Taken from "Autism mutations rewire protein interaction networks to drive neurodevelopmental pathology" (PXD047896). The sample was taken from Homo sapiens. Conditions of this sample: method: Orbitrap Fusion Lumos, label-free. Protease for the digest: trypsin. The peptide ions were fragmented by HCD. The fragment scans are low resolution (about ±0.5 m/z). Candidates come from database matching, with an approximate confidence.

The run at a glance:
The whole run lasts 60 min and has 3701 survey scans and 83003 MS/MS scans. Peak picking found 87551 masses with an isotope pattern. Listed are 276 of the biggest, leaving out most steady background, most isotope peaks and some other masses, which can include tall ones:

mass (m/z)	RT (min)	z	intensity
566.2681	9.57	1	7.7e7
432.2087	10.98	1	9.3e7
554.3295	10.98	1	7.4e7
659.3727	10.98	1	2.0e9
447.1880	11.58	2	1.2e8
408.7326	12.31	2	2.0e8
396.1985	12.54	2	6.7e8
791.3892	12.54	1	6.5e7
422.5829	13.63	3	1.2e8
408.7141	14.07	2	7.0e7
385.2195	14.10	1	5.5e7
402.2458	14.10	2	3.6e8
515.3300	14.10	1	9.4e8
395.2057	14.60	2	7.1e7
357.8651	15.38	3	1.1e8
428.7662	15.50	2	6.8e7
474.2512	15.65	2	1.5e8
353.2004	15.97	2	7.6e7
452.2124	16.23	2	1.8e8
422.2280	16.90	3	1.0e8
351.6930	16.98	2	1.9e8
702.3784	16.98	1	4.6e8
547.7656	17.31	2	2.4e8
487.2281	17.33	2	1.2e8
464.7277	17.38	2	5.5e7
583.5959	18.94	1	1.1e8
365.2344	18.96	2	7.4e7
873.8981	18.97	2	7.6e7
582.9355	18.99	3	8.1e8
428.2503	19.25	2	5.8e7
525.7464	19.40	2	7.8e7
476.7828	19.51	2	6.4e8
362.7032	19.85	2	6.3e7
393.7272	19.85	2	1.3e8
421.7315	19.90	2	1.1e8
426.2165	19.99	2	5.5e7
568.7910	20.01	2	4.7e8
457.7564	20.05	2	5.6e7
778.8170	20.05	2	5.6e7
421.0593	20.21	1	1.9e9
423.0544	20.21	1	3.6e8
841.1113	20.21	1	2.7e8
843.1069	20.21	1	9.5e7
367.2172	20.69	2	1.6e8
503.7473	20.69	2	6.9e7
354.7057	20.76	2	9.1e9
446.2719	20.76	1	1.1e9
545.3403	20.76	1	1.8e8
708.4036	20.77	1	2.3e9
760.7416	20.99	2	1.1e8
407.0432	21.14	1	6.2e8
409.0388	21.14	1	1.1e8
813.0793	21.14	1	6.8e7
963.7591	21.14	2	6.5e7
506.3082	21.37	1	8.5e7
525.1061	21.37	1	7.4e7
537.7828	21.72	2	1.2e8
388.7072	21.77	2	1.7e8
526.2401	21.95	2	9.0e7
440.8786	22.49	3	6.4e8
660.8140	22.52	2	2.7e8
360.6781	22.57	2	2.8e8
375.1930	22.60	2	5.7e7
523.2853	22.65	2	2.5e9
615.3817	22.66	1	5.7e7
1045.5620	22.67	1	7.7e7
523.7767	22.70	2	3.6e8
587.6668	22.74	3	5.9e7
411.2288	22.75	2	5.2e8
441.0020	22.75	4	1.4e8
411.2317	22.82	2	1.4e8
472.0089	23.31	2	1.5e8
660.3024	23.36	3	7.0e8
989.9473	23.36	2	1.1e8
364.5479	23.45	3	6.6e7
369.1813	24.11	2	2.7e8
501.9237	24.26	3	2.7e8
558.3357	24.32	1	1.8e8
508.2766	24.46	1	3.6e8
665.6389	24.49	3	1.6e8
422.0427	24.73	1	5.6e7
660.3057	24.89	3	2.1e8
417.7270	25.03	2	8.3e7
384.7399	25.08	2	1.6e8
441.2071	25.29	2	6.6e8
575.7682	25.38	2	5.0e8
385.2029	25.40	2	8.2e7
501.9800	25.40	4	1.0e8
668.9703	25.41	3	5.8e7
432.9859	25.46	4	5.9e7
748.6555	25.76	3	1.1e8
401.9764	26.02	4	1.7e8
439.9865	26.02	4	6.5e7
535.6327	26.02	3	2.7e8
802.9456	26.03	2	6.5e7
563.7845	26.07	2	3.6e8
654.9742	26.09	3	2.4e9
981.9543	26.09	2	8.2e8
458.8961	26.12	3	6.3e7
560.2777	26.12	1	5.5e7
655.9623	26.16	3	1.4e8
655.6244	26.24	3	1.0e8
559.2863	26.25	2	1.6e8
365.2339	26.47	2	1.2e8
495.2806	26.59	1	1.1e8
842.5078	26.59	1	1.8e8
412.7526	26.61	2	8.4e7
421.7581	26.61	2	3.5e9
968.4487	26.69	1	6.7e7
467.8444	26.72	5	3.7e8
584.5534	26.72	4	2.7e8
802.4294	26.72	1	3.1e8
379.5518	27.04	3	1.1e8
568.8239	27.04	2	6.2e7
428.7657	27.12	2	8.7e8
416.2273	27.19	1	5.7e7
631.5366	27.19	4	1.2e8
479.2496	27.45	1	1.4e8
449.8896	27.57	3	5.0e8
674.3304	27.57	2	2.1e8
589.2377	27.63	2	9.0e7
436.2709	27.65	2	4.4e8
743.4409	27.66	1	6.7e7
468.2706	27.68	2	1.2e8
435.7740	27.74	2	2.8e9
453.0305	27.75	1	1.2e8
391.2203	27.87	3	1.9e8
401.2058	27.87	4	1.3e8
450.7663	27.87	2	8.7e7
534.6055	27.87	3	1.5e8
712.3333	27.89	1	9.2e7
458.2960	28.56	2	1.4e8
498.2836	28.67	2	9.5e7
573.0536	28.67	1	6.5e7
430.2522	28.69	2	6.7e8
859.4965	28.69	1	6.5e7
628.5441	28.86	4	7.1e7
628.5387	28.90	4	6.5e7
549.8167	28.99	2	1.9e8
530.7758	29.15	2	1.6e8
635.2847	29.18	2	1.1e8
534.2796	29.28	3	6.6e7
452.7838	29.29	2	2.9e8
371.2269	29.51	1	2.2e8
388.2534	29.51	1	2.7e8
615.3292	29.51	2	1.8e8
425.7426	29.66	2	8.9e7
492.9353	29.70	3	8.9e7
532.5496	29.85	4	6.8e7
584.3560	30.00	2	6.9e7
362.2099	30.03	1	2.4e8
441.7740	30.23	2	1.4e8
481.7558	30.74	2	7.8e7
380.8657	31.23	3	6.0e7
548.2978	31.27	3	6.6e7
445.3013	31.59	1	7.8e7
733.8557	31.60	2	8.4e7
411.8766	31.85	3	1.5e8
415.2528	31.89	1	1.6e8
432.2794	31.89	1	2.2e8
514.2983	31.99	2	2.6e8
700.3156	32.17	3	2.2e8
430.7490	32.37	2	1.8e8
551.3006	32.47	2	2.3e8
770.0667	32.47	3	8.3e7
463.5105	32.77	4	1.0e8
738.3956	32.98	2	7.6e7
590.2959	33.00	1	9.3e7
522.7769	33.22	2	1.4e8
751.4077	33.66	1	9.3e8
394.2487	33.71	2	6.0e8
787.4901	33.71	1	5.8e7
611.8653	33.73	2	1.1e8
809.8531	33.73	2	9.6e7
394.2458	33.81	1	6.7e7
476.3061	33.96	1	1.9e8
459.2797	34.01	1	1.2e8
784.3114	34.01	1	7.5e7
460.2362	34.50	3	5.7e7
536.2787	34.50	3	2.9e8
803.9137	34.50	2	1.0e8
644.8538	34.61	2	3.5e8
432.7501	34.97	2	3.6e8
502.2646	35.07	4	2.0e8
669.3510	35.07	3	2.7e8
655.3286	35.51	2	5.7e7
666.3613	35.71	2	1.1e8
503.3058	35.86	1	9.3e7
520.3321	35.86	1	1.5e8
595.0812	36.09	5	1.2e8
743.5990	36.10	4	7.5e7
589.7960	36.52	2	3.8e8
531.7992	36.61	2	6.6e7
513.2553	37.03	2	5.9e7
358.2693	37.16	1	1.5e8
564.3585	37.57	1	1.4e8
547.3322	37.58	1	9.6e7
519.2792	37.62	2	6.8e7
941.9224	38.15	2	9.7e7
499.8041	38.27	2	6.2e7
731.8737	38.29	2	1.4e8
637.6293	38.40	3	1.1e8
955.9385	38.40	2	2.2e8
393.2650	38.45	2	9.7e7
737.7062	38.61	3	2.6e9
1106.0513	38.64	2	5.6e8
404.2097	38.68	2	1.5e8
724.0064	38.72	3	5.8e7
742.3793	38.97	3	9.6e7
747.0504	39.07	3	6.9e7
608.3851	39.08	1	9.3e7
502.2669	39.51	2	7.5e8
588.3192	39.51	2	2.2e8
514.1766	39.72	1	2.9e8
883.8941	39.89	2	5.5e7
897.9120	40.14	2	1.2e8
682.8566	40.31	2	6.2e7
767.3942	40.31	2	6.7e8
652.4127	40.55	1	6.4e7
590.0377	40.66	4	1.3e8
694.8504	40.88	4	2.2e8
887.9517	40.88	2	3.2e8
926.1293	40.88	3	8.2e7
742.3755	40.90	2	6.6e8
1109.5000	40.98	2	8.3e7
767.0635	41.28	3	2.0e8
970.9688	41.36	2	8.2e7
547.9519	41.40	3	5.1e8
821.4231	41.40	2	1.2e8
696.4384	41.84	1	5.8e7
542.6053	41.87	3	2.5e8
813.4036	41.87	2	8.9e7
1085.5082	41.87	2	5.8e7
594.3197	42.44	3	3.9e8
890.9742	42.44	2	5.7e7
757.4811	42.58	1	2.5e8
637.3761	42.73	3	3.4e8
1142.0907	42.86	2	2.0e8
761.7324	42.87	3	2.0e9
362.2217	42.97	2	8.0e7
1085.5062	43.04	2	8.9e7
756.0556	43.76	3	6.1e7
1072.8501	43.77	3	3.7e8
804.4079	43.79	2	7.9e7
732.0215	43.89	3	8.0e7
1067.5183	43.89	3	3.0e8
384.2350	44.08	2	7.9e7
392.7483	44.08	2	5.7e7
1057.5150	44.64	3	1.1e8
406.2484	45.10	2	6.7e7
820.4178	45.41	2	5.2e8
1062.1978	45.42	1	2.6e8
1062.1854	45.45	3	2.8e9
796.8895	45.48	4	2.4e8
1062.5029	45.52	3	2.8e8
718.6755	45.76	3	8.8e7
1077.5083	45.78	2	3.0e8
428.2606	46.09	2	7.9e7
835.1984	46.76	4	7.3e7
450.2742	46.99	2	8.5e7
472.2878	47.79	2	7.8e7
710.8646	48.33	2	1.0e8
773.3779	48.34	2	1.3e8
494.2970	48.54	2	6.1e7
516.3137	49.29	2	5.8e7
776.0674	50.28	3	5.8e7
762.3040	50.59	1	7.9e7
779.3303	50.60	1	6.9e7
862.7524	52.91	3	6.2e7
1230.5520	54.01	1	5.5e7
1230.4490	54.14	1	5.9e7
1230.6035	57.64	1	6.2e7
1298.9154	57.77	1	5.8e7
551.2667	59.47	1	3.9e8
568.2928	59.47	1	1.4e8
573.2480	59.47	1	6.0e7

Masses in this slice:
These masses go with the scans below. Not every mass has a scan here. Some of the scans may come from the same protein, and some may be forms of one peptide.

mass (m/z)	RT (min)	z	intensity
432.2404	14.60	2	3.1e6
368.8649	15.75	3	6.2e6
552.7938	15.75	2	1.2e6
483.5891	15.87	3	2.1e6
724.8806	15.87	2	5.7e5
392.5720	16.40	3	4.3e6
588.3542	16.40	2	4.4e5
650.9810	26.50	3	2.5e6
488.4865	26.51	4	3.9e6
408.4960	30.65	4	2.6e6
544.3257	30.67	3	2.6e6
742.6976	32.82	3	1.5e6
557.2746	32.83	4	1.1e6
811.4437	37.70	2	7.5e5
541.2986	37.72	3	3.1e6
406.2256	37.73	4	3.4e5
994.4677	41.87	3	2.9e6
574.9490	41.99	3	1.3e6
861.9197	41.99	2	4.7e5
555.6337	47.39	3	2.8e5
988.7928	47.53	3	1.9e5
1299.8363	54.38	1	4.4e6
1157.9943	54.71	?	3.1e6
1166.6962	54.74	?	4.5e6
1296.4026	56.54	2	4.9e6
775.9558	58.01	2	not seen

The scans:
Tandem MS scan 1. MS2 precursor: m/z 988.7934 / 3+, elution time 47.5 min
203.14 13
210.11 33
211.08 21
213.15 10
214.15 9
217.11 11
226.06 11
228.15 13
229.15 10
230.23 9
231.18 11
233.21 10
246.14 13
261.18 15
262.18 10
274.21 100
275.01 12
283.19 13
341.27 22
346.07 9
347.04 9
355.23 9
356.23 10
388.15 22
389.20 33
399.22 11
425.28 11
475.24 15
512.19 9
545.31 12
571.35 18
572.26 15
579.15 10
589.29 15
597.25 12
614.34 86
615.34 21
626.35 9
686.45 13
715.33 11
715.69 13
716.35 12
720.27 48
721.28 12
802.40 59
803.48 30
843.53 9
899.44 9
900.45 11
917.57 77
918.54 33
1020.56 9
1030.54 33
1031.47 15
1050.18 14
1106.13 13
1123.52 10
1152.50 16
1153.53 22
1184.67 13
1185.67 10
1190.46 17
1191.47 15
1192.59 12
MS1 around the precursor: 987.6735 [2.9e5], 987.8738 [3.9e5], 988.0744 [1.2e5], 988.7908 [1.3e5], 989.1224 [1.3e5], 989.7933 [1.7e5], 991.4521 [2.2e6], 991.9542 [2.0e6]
Peptide call: (pyro)-QEFSNMFERPILNGQC(cam)IDSTPQDVR, probability 99%
Source protein: Helicase ARIP4 (RAD54L2, Q9Y4B4)
Assigned peaks: a2 = 213.15, y2 = 274.21, b3 = 388.15, y3 = 389.20, b4 = 475.24, b5 = 589.29, y5 = 614.34, y5 13C = 615.34, y6 = 715.33, b6 = 720.27, b6 13C = 721.28, y7 = 802.40, y7 13C = 803.48, y8-H2O = 899.44, y8-NH3 = 900.45, y8 = 917.57, y8 13C = 918.54, y9 = 1030.54, y9 13C = 1031.47, b9 = 1152.50, y10 = 1190.46, y10 13C = 1191.47

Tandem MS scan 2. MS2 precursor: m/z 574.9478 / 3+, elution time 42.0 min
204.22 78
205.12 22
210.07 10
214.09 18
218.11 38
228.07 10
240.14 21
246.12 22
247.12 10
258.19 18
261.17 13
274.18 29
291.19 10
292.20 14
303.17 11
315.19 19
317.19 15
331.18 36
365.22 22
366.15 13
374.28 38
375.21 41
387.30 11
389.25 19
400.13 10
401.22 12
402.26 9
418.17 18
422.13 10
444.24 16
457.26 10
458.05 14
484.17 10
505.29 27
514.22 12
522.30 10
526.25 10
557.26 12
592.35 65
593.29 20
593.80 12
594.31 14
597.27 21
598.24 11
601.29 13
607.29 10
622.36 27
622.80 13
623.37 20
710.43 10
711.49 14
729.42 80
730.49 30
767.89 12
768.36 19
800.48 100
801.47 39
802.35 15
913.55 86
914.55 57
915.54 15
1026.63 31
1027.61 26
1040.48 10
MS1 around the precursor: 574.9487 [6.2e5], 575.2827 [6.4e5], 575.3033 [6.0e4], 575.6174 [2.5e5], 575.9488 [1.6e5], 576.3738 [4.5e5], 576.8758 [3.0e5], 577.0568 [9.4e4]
Peptide call: TSSGFGC(cam)ILAHSMGLGK, probability 99%
Source protein: Helicase ARIP4 (RAD54L2, Q9Y4B4)
Assigned peaks: y2 = 204.22, b3-H2O = 258.19, b4-H2O = 315.19, y3 = 317.19, y7++ = 365.22, y4 = 374.28, y9++ = 457.26, y5 = 505.29, b11-H2O++ = 557.26, y6 = 592.35, y6 13C = 593.29, y11++ = 593.80, y12++ = 622.36, y7 = 729.42, y7 13C = 730.49, y15++ = 767.89, y8 = 800.48, y8 13C = 801.47, y9 = 913.55, y9 13C = 914.55, y10 = 1026.63

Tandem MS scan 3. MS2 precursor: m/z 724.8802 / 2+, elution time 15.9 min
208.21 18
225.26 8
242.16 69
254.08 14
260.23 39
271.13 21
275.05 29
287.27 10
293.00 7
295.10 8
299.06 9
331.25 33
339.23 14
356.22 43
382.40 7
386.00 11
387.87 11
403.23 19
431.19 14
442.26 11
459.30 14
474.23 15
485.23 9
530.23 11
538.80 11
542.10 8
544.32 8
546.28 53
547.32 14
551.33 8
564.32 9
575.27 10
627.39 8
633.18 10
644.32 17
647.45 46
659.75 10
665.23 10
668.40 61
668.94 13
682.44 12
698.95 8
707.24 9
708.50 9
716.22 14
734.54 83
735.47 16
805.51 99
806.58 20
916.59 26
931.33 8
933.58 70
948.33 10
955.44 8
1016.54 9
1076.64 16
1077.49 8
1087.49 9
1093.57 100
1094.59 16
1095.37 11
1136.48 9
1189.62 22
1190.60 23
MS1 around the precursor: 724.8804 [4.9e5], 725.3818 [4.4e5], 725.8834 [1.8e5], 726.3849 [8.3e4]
Peptide call: IKNC(cam)QASTSQALK, probability 99%
Source protein: Helicase ARIP4 (RAD54L2, Q9Y4B4)
Assigned peaks: b2-NH3 = 225.26, b2 = 242.16, y2 = 260.23, y3 = 331.25, b3-NH3 = 339.23, b3 = 356.22, y8++ = 403.23, y4-NH3 = 442.26, y4 = 459.30, y5 = 546.28, b5-NH3 = 627.39, b5 = 644.32, y6 = 647.45, y12++ = 668.40, y7 = 734.54, y7 13C = 735.47, y8 = 805.51, y8 13C = 806.58, y9 = 933.58, y10 = 1093.57, y10 13C = 1094.59, b11 = 1189.62, y11-NH3 = 1190.60

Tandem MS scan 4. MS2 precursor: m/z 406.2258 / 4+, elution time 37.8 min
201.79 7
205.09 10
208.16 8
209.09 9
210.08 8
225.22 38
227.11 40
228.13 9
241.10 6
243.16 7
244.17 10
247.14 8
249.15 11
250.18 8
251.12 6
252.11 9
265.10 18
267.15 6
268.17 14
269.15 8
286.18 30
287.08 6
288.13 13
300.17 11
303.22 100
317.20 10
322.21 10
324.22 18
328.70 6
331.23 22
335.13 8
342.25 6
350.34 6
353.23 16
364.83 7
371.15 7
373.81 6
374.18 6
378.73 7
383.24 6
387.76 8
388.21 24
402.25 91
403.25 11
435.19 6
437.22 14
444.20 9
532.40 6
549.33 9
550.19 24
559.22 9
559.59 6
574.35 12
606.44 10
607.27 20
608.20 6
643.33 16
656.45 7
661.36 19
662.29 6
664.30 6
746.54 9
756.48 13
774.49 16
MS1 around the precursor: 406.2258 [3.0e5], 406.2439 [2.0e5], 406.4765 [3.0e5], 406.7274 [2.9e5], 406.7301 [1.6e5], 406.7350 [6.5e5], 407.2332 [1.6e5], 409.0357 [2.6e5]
Peptide call: SHVLHSLLEGFVQR, probability 99%
Source protein: Helicase ARIP4 (RAD54L2, Q9Y4B4)
Assigned peaks: y3++ = 201.79, b2 = 225.22, y2-NH3 = 286.18, y2 = 303.22, b3 = 324.22, b6++ = 331.23, b7++ = 387.76, y3 = 402.25, y3 13C = 403.25, b4 = 437.22, b8++ = 444.20, y4 = 549.33, b5 = 574.35, y5 = 606.44, b6-H2O = 643.33, b6 = 661.36, b6 13C = 662.29, b7-H2O = 756.48, b7 = 774.49

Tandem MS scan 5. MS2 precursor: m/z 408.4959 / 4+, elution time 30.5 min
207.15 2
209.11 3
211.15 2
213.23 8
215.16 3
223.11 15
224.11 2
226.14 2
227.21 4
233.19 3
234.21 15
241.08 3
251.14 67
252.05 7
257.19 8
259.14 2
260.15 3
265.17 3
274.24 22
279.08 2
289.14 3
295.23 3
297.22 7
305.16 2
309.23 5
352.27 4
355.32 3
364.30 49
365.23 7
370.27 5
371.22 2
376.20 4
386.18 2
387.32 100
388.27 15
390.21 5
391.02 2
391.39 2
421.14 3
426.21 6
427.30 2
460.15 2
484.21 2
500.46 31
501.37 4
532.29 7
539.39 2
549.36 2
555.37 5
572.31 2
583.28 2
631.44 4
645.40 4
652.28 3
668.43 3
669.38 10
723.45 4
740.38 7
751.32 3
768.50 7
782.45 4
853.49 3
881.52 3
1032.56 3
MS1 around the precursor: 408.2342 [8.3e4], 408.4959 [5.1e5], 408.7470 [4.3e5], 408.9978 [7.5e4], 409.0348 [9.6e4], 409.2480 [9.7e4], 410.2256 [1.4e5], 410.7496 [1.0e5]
Peptide call: IHLPAKEENVILVR, probability 99%
Source protein: Helicase ARIP4 (RAD54L2, Q9Y4B4)
Assigned peaks: a2 = 223.11, b2-H2O = 233.19, b2-NH3 = 234.21, b2 = 251.14, y2-NH3 = 257.19, y2 = 274.24, b3 = 364.30, b3 13C = 365.23, y3-NH3 = 370.27, y3 = 387.32, y3 13C = 388.27, y4 = 500.46, y4 13C = 501.37, b5 = 532.29, b9 = 1032.56

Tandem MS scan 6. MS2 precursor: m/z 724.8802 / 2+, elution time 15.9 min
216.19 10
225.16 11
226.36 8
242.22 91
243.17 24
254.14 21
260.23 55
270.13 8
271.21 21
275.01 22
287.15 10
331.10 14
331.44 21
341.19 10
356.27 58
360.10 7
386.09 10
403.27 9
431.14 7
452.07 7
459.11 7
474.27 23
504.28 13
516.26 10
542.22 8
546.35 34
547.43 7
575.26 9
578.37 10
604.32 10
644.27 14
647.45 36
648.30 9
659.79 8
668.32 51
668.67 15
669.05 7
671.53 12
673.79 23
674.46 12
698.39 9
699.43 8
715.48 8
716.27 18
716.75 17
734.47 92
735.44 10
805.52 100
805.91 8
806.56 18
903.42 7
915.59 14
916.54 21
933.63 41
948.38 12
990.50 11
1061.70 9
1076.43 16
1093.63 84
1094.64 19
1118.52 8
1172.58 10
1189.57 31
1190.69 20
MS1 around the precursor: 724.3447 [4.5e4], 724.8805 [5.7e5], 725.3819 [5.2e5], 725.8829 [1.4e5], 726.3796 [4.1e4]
Same precursor as scan 3 and at about the same time. Shared peaks include scan 3's y5, y6, y7, y8, y8++, y9, y10 and y12++.
Peptide call: IKNC(cam)QASTSQALK, probability 99%
Source protein: Helicase ARIP4 (RAD54L2, Q9Y4B4)
Assigned peaks: b2-NH3 = 225.16, b2 = 242.22, y2 = 260.23, y3 = 331.44, b3 = 356.27, y8++ = 403.27, b4 = 516.26, y5 = 546.35, y11++ = 604.32, b5 = 644.27, y6 = 647.45, y6 13C = 648.30, y12++ = 668.32, b6-NH3 = 698.39, b6 = 715.48, y7 = 734.47, y7 13C = 735.44, y8 = 805.52, b8 = 903.42, y9-H2O = 915.59, y9-NH3 = 916.54, y9 = 933.63, b9 = 990.50, y10 = 1093.63, y10 13C = 1094.64, b10 = 1118.52, b11-NH3 = 1172.58, b11 = 1189.57, b11 13C = 1190.69

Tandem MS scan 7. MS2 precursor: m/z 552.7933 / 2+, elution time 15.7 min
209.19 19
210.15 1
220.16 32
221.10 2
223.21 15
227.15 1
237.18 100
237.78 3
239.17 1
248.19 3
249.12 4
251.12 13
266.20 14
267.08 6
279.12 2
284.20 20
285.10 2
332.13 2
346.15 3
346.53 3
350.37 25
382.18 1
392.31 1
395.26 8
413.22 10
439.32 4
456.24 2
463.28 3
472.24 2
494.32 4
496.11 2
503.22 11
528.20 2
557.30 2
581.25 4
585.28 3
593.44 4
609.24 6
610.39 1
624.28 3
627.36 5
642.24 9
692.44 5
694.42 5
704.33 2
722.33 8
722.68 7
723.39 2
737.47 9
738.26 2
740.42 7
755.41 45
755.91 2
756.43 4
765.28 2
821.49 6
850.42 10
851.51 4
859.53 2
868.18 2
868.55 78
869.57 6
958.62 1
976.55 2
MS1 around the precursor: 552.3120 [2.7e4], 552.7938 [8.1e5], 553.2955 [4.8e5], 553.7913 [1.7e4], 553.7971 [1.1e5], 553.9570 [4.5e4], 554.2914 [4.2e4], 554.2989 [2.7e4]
Peptide call: VHILNDEHK, probability 99%
Source protein: Helicase ARIP4 (RAD54L2, Q9Y4B4)
Assigned peaks: a2 = 209.19, b4-H2O++ = 223.21, b2 = 237.18, y2-H2O = 266.20, y2 = 284.20, b3 = 350.37, y3-H2O = 395.26, y3 = 413.22, b4 = 463.28, y8++ = 503.22, y4 = 528.20, y5-H2O = 624.28, y5 = 642.24, b6 = 692.44, y6-H2O = 737.47, y6 = 755.41, b7 = 821.49, y7-H2O = 850.42, y7 = 868.55, y7 13C = 869.57

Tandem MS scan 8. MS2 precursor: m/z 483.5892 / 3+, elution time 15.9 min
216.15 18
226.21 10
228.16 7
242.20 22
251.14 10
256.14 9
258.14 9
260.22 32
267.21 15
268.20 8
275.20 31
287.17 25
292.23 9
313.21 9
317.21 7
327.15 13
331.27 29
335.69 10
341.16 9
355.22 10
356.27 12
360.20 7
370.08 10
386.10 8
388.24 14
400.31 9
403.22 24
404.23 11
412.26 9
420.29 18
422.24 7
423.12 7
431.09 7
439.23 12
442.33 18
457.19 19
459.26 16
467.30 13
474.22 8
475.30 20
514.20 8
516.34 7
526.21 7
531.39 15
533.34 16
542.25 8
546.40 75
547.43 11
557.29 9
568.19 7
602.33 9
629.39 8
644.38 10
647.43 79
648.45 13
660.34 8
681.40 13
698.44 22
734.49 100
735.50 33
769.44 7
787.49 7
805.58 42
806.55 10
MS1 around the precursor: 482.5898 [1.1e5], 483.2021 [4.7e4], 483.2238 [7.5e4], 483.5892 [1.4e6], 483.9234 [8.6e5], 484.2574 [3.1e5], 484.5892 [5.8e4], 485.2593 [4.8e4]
The same neutral mass as scan 3, in a different charge state and at about the same time. The peaks in common include that scan's y2, y3, y4, y5, y6, y7, y8 and y8++.
Peptide call: IKNC(cam)QASTSQALK, probability 99%
Source protein: Helicase ARIP4 (RAD54L2, Q9Y4B4)
Assigned peaks: b2 = 242.20, y2 = 260.22, y3 = 331.27, b3 = 356.27, y8++ = 403.22, y4-NH3 = 442.33, y4 = 459.26, y9++ = 467.30, b4 = 516.34, y5 = 546.40, b5 = 644.38, y6 = 647.43, y6 13C = 648.45, y7 = 734.49, y7 13C = 735.50, y8-H2O = 787.49, y8 = 805.58, y8 13C = 806.55

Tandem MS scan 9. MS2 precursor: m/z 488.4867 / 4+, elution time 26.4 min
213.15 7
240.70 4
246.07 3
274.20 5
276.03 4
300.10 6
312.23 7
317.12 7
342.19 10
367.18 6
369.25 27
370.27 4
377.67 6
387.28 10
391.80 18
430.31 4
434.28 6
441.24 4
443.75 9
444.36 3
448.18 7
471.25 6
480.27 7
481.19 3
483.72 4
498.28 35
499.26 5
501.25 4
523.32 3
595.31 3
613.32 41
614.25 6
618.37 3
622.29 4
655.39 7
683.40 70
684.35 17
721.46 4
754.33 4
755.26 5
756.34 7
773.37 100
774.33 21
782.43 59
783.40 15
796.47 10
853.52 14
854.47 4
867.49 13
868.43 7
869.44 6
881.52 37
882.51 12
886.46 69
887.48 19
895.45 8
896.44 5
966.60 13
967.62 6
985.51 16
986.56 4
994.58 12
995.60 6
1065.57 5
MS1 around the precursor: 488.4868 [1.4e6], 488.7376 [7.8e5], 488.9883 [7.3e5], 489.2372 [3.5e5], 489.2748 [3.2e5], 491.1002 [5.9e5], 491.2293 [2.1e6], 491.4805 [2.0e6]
Peptide call: ALC(cam)RPGPDVVIC(cam)DEGHR, probability 99%
Source protein: Helicase ARIP4 (RAD54L2, Q9Y4B4)
Assigned peaks: y2 = 312.23, y3 = 369.25, y3 13C = 370.27, y6++ = 387.28, b8++ = 434.28, y7++ = 443.75, y4-H2O = 480.27, y4-H2O 13C = 481.19, y4 = 498.28, y4 13C = 499.26, b4 = 501.25, y5-H2O = 595.31, y5 = 613.32, y5 13C = 614.25, b6 = 655.39, y6-NH3 = 756.34, y6 = 773.37, y6 13C = 774.33, b8 = 867.49, y7 = 886.46, y7 13C = 887.48, b9 = 966.60, b9 13C = 967.62, y8 = 985.51, y8 13C = 986.56, b10 = 1065.57

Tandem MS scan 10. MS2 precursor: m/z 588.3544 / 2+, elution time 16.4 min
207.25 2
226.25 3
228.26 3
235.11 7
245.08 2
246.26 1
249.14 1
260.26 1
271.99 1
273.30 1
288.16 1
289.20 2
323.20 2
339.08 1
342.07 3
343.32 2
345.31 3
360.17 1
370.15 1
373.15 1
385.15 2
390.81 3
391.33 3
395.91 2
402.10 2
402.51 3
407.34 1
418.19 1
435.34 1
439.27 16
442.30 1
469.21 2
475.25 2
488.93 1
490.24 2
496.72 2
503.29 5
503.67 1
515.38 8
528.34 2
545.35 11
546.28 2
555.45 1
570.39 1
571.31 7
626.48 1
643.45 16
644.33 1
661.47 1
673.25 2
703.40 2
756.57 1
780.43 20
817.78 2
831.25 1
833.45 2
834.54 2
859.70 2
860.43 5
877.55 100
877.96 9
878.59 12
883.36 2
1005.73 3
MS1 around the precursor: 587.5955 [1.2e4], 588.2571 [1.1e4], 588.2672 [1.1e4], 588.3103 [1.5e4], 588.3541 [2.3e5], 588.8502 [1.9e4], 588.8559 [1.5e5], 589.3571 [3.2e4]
Peptide call: AVKPHQIGGIR, probability 99%
Source protein: Helicase ARIP4 (RAD54L2, Q9Y4B4)
Assigned peaks: y3 = 345.31, y7++ = 390.81, y4 = 402.51, y8++ = 439.27, y9++ = 503.29, y6 = 643.45, y7 = 780.43, y8 = 877.55, y9 = 1005.73

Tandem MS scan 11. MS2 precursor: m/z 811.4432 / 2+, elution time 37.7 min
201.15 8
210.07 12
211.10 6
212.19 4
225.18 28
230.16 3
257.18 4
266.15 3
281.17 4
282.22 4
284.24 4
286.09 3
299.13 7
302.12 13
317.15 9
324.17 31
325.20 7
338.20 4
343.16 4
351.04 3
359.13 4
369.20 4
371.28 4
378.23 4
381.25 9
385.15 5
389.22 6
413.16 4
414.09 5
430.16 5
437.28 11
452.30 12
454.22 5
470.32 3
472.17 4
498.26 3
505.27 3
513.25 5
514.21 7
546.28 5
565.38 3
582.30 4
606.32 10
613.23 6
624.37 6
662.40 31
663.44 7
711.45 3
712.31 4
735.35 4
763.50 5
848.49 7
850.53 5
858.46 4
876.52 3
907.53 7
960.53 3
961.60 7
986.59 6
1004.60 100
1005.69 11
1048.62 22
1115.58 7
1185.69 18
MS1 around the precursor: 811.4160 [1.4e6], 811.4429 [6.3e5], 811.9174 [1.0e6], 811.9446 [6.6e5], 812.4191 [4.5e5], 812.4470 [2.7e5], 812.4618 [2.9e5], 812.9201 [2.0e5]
The same neutral mass as scan 4, in a different charge state and at about the same time. Shared peaks include that scan's b2, b3, b4 and y5.
Peptide call: SHVLHSLLEGFVQR, probability 99%
Source protein: Helicase ARIP4 (RAD54L2, Q9Y4B4)
Assigned peaks: b2 = 225.18, y2-NH3 = 286.09, b3 = 324.17, b4 = 437.28, a5 = 546.28, y5 = 606.32, y6 = 735.35, y7 = 848.49, y8 = 961.60, y9 = 1048.62, y10 = 1185.69

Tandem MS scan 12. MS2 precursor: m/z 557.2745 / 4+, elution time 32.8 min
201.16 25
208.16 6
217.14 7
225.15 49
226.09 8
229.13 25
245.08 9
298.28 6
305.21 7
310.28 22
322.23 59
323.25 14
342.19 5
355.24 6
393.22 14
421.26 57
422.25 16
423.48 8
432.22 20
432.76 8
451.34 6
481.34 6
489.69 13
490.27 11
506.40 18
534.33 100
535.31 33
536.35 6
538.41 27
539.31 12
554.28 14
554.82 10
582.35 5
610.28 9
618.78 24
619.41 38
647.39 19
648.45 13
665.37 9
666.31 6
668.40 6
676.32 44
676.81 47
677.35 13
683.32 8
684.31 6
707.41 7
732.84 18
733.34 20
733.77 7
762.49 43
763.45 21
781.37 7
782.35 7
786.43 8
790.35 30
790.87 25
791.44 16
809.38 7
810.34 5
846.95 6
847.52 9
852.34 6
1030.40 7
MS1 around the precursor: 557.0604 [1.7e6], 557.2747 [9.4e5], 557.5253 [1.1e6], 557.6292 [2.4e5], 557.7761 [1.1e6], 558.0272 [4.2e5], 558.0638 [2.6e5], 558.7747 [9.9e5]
Peptide call: SHPVIIDLDEEDRQQEFR, probability 99%
Source protein: Helicase ARIP4 (RAD54L2, Q9Y4B4)
Assigned peaks: b2 = 225.15, y2-NH3 = 305.21, y2 or b3 = 322.23, a4 = 393.22, b4 = 421.26, b4 13C = 422.25, y6++ = 432.22, y3 = 451.34, b5 = 534.33, b5 13C = 535.31, y8++ = 554.28, y9++ = 618.78, b6 = 647.39, y10++ = 676.32, y5 = 707.41, y11++ = 732.84, b7 = 762.49, b7 13C = 763.45, y12-H2O++ = 781.37, y12++ = 790.35, y13++ = 846.95

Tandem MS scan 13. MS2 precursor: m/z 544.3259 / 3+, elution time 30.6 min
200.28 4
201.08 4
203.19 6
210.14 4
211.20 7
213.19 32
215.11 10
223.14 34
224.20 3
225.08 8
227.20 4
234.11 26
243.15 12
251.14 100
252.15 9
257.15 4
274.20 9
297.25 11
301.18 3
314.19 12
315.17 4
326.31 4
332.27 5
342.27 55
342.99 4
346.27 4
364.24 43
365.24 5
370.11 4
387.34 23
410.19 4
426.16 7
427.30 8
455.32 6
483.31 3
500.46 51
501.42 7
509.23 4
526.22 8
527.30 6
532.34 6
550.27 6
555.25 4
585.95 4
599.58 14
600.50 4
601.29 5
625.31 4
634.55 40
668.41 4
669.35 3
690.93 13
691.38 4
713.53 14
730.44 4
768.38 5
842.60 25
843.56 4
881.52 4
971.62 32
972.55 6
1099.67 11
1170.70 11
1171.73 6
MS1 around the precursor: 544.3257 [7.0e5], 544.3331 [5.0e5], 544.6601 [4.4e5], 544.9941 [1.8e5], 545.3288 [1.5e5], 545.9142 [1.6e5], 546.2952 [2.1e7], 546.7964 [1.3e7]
The same neutral mass as scan 5, at another charge and at about the same time. Recurring here: scan 5's b2, b3, b5, y2, y3 and y4.
Peptide call: IHLPAKEENVILVR, probability 99%
Source protein: Helicase ARIP4 (RAD54L2, Q9Y4B4)
Assigned peaks: a2 = 223.14, b2 = 251.14, y2 = 274.20, b3-H2O = 346.27, b3 = 364.24, b3 13C = 365.24, y3 = 387.34, y4 = 500.46, y4 13C = 501.42, b5 = 532.34, y10++ = 585.95, y5 = 599.58, y5 13C = 600.50, y11++ = 634.55, y12++ = 690.93, y6 = 713.53, y7 = 842.60, y7 13C = 843.56, y8 = 971.62, y8 13C = 972.55, y9 = 1099.67, y10 = 1170.70, y10 13C = 1171.73

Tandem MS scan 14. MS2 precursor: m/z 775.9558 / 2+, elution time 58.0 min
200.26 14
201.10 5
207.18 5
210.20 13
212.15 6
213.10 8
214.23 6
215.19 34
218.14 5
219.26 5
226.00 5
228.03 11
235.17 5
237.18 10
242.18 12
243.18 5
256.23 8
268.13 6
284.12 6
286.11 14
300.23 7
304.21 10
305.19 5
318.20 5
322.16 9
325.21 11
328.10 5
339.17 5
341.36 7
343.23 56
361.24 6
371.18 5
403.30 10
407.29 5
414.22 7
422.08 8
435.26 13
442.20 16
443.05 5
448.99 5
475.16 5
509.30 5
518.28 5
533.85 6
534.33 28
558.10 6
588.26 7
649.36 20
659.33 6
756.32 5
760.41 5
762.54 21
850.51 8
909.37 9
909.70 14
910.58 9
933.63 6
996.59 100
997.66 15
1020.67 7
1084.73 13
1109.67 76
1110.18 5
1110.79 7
Peptide call: TLQVISFIDVLFR, probability 90%
Source protein: Helicase ARIP4 (RAD54L2, Q9Y4B4)
Assigned peaks: b2 = 215.19, y2-H2O = 304.21, y2 = 322.16, b3-H2O = 325.21, b3 = 343.23, a4 = 414.22, y3 = 435.26, b4 = 442.20, b4 13C = 443.05, y4 = 534.33, y5 = 649.36, y6 = 762.54, y7 = 909.70, y7 13C = 910.58, y8 = 996.59, y8 13C = 997.66, y9 = 1109.67

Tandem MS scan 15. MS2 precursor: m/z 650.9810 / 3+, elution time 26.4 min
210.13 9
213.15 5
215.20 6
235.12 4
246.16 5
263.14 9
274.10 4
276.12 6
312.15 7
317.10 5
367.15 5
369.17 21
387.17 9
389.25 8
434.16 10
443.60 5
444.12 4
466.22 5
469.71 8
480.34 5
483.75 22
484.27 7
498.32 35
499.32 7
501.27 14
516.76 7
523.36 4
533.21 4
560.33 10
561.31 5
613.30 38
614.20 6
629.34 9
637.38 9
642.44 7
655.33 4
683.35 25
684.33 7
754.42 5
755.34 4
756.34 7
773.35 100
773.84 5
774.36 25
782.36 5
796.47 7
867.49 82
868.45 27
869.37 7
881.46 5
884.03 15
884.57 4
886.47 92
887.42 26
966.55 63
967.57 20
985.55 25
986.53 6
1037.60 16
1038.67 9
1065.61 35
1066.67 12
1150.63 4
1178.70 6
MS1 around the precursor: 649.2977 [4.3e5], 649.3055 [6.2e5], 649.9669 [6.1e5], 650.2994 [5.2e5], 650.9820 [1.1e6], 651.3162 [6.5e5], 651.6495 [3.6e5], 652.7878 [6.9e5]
Same neutral mass as scan 9, at another charge and at about the same time. The peaks in common include that scan's y2, y3, y4, y5, y6, y6++, y7 and y8.
Peptide call: ALC(cam)RPGPDVVIC(cam)DEGHR, probability 99%
Source protein: Helicase ARIP4 (RAD54L2, Q9Y4B4)
Assigned peaks: y2 = 312.15, y3 = 369.17, y6++ = 387.17, b8++ = 434.16, y4-H2O = 480.34, b9++ = 483.75, y4 = 498.32, y4 13C = 499.32, b4 = 501.27, y5 = 613.30, y5 13C = 614.20, b6-H2O = 637.38, b6 = 655.33, y6-NH3 = 756.34, y6 = 773.35, b8 = 867.49, y15++ = 884.03, y7 = 886.47, y7 13C = 887.42, b9 = 966.55, b9 13C = 967.57, y8 = 985.55, y8 13C = 986.53, a10 = 1037.60, b10 = 1065.61, b10 13C = 1066.67, b11 = 1178.70

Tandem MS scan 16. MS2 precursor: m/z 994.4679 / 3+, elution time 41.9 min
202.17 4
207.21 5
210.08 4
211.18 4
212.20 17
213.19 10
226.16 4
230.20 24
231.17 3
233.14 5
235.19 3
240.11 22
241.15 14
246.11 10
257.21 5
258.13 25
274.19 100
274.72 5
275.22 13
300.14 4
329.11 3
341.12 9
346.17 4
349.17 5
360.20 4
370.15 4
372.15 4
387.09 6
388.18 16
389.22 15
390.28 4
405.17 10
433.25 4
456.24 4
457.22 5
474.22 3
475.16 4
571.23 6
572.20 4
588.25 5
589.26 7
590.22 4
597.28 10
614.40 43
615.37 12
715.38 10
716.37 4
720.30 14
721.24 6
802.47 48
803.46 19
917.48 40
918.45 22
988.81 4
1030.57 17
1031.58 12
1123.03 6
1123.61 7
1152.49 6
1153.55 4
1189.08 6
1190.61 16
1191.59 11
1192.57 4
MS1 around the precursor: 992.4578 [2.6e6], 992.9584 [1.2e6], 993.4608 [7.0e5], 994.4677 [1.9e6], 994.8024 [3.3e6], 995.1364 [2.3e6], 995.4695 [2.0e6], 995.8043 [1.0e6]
Against scan 1, the neutral mass is about 17.02 Da heavier. Recurring here: that scan's y2, y3, y5, y6, y7, y8, y9 and y10. Shifted by that mass: scan 1's b3 to 405.17.
Peptide call: QEFSNMFERPILNGQC(cam)IDSTPQDVR, probability 99%
Source protein: Helicase ARIP4 (RAD54L2, Q9Y4B4)
Assigned peaks: a2 = 230.20, b2-H2O = 240.11, y2-NH3 = 257.21, b2 = 258.13, y2 = 274.19, b3-NH3 = 388.18, y3 = 389.22, y3 13C = 390.28, b3 = 405.17, b4-H2O = 474.22, b5-H2O = 588.25, b5-NH3 = 589.26, y5-NH3 = 597.28, y5 = 614.40, y5 13C = 615.37, y6 = 715.38, y6 13C = 716.37, b6-NH3 = 720.30, b6-NH3 13C = 721.24, y7 = 802.47, y7 13C = 803.46, y8 = 917.48, y8 13C = 918.45, y9 = 1030.57, y9 13C = 1031.58, y19++ = 1123.03, b9-NH3 = 1152.49, b9-NH3 13C = 1153.55, y10 = 1190.61, y10 13C = 1191.59

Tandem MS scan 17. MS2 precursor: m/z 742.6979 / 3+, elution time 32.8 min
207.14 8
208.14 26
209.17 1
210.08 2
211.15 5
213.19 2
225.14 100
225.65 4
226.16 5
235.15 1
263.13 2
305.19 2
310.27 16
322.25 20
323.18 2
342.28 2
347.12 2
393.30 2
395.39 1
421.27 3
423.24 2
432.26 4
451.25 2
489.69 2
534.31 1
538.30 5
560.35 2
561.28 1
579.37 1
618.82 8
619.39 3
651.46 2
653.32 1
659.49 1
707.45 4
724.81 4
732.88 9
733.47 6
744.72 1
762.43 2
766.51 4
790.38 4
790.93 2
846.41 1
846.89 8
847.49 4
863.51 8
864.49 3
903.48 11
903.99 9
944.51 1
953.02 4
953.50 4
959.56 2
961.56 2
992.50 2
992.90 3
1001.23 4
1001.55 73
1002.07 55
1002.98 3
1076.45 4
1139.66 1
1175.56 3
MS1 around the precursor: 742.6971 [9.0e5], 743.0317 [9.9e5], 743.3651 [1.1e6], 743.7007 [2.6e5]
Same neutral mass as scan 12, at another charge and at about the same time. The peaks in common include scan 12's b4, b7, y5, y6++, y9++, y11++, y12++ and y13++.
Peptide call: SHPVIIDLDEEDRQQEFR, probability 99%
Source protein: Helicase ARIP4 (RAD54L2, Q9Y4B4)
Assigned peaks: b2-H2O = 207.14, b2-NH3 = 208.14, b4++ = 211.15, b2 = 225.14, y2 or b3 = 322.25, b4 = 421.27, y6++ = 432.26, y9++ = 618.82, y5 = 707.45, y11++ = 732.88, b7 = 762.43, y12++ = 790.38, y13++ = 846.89, y6 = 863.51, y6 13C = 864.49, y14++ = 903.48, y7-NH3 = 961.56, y16++ = 1001.55

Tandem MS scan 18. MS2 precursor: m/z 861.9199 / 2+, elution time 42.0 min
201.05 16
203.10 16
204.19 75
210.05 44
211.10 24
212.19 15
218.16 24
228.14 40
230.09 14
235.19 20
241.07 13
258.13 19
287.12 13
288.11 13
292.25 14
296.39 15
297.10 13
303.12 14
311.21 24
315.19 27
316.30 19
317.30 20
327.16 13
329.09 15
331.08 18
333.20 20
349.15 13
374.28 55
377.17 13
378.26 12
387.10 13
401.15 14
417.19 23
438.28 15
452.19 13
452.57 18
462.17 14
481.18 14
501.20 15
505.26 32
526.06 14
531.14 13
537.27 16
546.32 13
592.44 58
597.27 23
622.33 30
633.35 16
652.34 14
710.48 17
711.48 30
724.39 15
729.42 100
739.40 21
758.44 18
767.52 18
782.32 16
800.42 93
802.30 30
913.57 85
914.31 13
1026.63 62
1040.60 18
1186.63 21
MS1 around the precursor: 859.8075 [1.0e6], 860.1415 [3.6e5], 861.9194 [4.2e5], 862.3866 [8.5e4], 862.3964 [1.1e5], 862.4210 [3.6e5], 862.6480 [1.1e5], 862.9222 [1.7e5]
The same neutral mass as scan 2, in a different charge state and at about the same time. Shared peaks include scan 2's y4, y5, y6, y7, y8, y9, y10 and y12++.
Peptide call: TSSGFGC(cam)ILAHSMGLGK, probability 99%
Source protein: Helicase ARIP4 (RAD54L2, Q9Y4B4)
Assigned peaks: y2 = 204.19, b3-H2O = 258.13, b4-H2O = 315.19, y3 = 317.30, b4 = 333.20, y4 = 374.28, a5 = 452.19, b5-H2O = 462.17, y5 = 505.26, b6 = 537.27, y6 = 592.44, y12++ = 622.33, y14++ = 724.39, y7 = 729.42, y8 = 800.42, y9 = 913.57, y10 = 1026.63, y11 = 1186.63

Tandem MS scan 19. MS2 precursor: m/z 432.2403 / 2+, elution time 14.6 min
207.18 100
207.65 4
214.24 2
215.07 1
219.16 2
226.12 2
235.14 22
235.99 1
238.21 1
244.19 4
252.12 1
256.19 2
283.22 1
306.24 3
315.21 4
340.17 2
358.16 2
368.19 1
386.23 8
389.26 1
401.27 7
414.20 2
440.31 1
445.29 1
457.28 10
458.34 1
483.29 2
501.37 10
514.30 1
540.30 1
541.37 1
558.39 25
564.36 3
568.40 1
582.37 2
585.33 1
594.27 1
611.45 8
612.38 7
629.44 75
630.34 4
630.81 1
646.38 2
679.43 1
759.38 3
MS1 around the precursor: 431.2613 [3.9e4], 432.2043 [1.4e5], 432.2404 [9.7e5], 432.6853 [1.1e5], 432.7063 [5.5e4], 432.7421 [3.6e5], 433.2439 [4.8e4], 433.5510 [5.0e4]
Peptide call: SFATGRPK, probability 95%
Source protein: Helicase ARIP4 (RAD54L2, Q9Y4B4)
Assigned peaks: a2 = 207.18, y2-H2O = 226.12, b2 = 235.14, y2 = 244.19, b3 = 306.24, y6++ = 315.21, y4 = 457.28, y4 13C = 458.34, y5 = 558.39, y6-H2O = 611.45, y6 = 629.44, y6 13C = 630.34, y7-NH3 = 759.38

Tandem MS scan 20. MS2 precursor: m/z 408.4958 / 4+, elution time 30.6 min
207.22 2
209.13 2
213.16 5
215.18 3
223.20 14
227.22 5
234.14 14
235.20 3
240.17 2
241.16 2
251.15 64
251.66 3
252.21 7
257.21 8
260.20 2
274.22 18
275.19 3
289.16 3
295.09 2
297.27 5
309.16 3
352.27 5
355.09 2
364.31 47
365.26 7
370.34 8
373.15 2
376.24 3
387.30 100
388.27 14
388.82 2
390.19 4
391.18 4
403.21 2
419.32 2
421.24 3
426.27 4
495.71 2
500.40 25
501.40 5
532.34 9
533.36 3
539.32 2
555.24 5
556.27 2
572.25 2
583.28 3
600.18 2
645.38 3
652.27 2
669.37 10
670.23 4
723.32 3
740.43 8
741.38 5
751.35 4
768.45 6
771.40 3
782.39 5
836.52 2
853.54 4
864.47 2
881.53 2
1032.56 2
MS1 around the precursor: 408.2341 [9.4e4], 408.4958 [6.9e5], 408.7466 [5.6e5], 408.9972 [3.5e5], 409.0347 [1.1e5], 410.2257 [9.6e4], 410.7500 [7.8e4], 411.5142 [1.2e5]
The same precursor as scan 5 and at about the same time. The peaks in common include scan 5's b2, b3, b5, b9, y2, y3 and y4.
Peptide call: IHLPAKEENVILVR, probability 99%
Source protein: Helicase ARIP4 (RAD54L2, Q9Y4B4)
Assigned peaks: a2 = 223.20, b2-NH3 = 234.14, b2 = 251.15, y2-NH3 = 257.21, y2 = 274.22, b3 = 364.31, b3 13C = 365.26, y3 = 387.30, y3 13C = 388.27, y4 = 500.40, y4 13C = 501.40, b5 = 532.34, b5 13C = 533.36, b9 = 1032.56

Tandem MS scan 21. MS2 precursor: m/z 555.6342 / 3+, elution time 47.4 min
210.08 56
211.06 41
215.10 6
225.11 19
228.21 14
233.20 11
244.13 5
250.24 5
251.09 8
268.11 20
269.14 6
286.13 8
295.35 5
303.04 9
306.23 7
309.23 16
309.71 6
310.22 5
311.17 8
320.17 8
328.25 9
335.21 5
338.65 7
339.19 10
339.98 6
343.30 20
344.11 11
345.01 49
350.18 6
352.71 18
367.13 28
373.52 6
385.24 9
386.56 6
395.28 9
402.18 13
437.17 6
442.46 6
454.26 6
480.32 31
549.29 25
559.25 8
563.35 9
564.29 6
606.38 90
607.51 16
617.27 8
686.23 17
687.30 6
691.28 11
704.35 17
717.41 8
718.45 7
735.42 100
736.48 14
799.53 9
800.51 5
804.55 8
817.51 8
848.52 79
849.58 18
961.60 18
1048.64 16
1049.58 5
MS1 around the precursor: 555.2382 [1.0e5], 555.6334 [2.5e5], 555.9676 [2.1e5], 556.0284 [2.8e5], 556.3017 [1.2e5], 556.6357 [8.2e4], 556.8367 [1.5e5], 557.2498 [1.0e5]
Relative to scan 4, this peptide measures about 43.01 Da heavier. Shared peaks include scan 4's y3, y4 and y5. Moved by the same mass: scan 4's b2 to 268.11, b3 to 367.13, b4 to 480.32, b5 to 617.27, b6 to 704.35.
Peptide call: (carb)-SHVLHSLLEGFVQR, probability 85%
Source protein: Helicase ARIP4 (RAD54L2, Q9Y4B4)
Assigned peaks: b2 = 268.11, b5++ = 309.23, a3 = 339.19, b6++ = 352.71, b3 = 367.13, y3-NH3 = 385.24, y3 = 402.18, b4 = 480.32, y4 = 549.29, y5 = 606.38, y5 13C = 607.51, b5 = 617.27, b6 = 704.35, y6-H2O = 717.41, y6 = 735.42, y6 13C = 736.48, b7 = 817.51, y7 = 848.52, y7 13C = 849.58, y8 = 961.60, y9 = 1048.64, y9 13C = 1049.58

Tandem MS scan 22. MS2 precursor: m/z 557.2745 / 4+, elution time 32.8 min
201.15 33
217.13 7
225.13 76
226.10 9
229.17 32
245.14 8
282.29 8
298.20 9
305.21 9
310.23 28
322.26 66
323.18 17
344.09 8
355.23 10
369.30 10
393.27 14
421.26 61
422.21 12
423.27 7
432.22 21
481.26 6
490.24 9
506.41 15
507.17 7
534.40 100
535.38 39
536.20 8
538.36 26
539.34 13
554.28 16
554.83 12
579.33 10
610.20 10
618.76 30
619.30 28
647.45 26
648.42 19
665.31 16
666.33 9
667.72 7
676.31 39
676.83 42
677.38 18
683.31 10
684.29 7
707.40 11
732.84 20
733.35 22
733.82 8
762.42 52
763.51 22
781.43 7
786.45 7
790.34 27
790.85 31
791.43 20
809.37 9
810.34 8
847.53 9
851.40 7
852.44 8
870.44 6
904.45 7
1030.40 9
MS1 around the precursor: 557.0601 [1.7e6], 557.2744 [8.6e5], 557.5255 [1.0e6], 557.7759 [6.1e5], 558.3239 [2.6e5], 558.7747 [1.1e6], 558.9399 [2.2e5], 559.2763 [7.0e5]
Same precursor as scan 12 and at about the same time. Recurring here: scan 12's b5, b6, b7, y5, y8++, y9++, y10++ and y11++.
Peptide call: SHPVIIDLDEEDRQQEFR, probability 99%
Source protein: Helicase ARIP4 (RAD54L2, Q9Y4B4)
Assigned peaks: b2 = 225.13, y2-NH3 or b3-NH3 = 305.21, y2 = 322.26, a4 = 393.27, b4 = 421.26, b4 13C = 422.21, a5 = 506.41, b5 = 534.40, b5 13C = 535.38, y8++ = 554.28, y4 = 579.33, y9++ = 618.76, b6 = 647.45, y10++ = 676.31, y5 = 707.40, y11++ = 732.84, b7 = 762.42, b7 13C = 763.51, y12-H2O++ = 781.43, y12++ = 790.85

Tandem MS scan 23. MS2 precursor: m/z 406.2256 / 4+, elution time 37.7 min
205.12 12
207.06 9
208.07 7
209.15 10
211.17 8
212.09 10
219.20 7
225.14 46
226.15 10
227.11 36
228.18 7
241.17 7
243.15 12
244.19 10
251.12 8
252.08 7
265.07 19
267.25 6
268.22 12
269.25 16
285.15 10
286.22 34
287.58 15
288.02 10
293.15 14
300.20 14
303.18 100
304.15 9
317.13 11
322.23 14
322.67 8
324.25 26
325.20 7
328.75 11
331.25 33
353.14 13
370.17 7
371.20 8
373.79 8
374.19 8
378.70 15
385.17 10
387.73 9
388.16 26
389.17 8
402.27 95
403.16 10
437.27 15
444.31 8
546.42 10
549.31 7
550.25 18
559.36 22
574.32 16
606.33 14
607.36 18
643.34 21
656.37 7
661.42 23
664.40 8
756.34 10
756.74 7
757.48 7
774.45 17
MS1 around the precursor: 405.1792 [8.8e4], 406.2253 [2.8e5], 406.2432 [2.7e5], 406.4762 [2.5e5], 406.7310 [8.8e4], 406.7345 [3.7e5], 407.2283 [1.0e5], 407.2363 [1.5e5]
The same precursor as scan 4 and at about the same time. Shared peaks include scan 4's b6++, b7, b7++, b8++, y2, y3, y4 and y5.
Peptide call: SHVLHSLLEGFVQR, probability 99%
Source protein: Helicase ARIP4 (RAD54L2, Q9Y4B4)
Assigned peaks: b2-H2O = 207.06, b4++ = 219.20, b2 = 225.14, y2-H2O = 285.15, y2-NH3 = 286.22, y2 = 303.18, b3 = 324.25, b6++ = 331.25, b7++ = 387.73, y3 = 402.27, y3 13C = 403.16, b4 = 437.27, b8++ = 444.31, y4 = 549.31, b5 = 574.32, y5 = 606.33, b6-H2O = 643.34, b6 = 661.42, b7 = 774.45

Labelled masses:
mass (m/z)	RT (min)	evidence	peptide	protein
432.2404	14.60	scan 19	SFATGRPK	RAD54L2
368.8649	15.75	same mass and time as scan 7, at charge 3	VHILNDEHK	RAD54L2
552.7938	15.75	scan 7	VHILNDEHK	RAD54L2
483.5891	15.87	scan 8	IKNC(cam)QASTSQALK	RAD54L2
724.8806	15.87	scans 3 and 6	IKNC(cam)QASTSQALK	RAD54L2
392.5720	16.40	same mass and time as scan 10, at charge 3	AVKPHQIGGIR	RAD54L2
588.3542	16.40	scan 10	AVKPHQIGGIR	RAD54L2
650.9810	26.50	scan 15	ALC(cam)RPGPDVVIC(cam)DEGHR	RAD54L2
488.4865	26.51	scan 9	ALC(cam)RPGPDVVIC(cam)DEGHR	RAD54L2
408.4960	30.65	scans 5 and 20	IHLPAKEENVILVR	RAD54L2
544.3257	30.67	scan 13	IHLPAKEENVILVR	RAD54L2
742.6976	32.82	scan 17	SHPVIIDLDEEDRQQEFR	RAD54L2
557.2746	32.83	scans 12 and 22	SHPVIIDLDEEDRQQEFR	RAD54L2
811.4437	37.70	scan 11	SHVLHSLLEGFVQR	RAD54L2
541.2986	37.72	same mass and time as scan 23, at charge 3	SHVLHSLLEGFVQR	RAD54L2
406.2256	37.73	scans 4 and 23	SHVLHSLLEGFVQR	RAD54L2
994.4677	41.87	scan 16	QEFSNMFERPILNGQC(cam)IDSTPQDVR	RAD54L2
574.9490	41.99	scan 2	TSSGFGC(cam)ILAHSMGLGK	RAD54L2
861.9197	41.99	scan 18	TSSGFGC(cam)ILAHSMGLGK	RAD54L2
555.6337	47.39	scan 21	(carb)-SHVLHSLLEGFVQR	RAD54L2
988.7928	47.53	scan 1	(pyro)-QEFSNMFERPILNGQC(cam)IDSTPQDVR	RAD54L2
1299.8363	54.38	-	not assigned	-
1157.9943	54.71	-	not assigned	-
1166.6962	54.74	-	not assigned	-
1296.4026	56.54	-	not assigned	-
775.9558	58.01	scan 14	TLQVISFIDVLFR	RAD54L2

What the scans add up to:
- Scans 1, 2, 3, 4, 5, 6, 7, 8, 9, 10, 11, 12, 13, 14, 15, 16, 17, 18, 19, 20, 21, 22 and 23: 11 peptides of Helicase ARIP4 (RAD54L2, Q9Y4B4). These scans cover residues 270-280, 295-324, 373-381, 415-422, 428-445, 451-480, 518-542, 548-561 and 569-582 of its 1467 residues.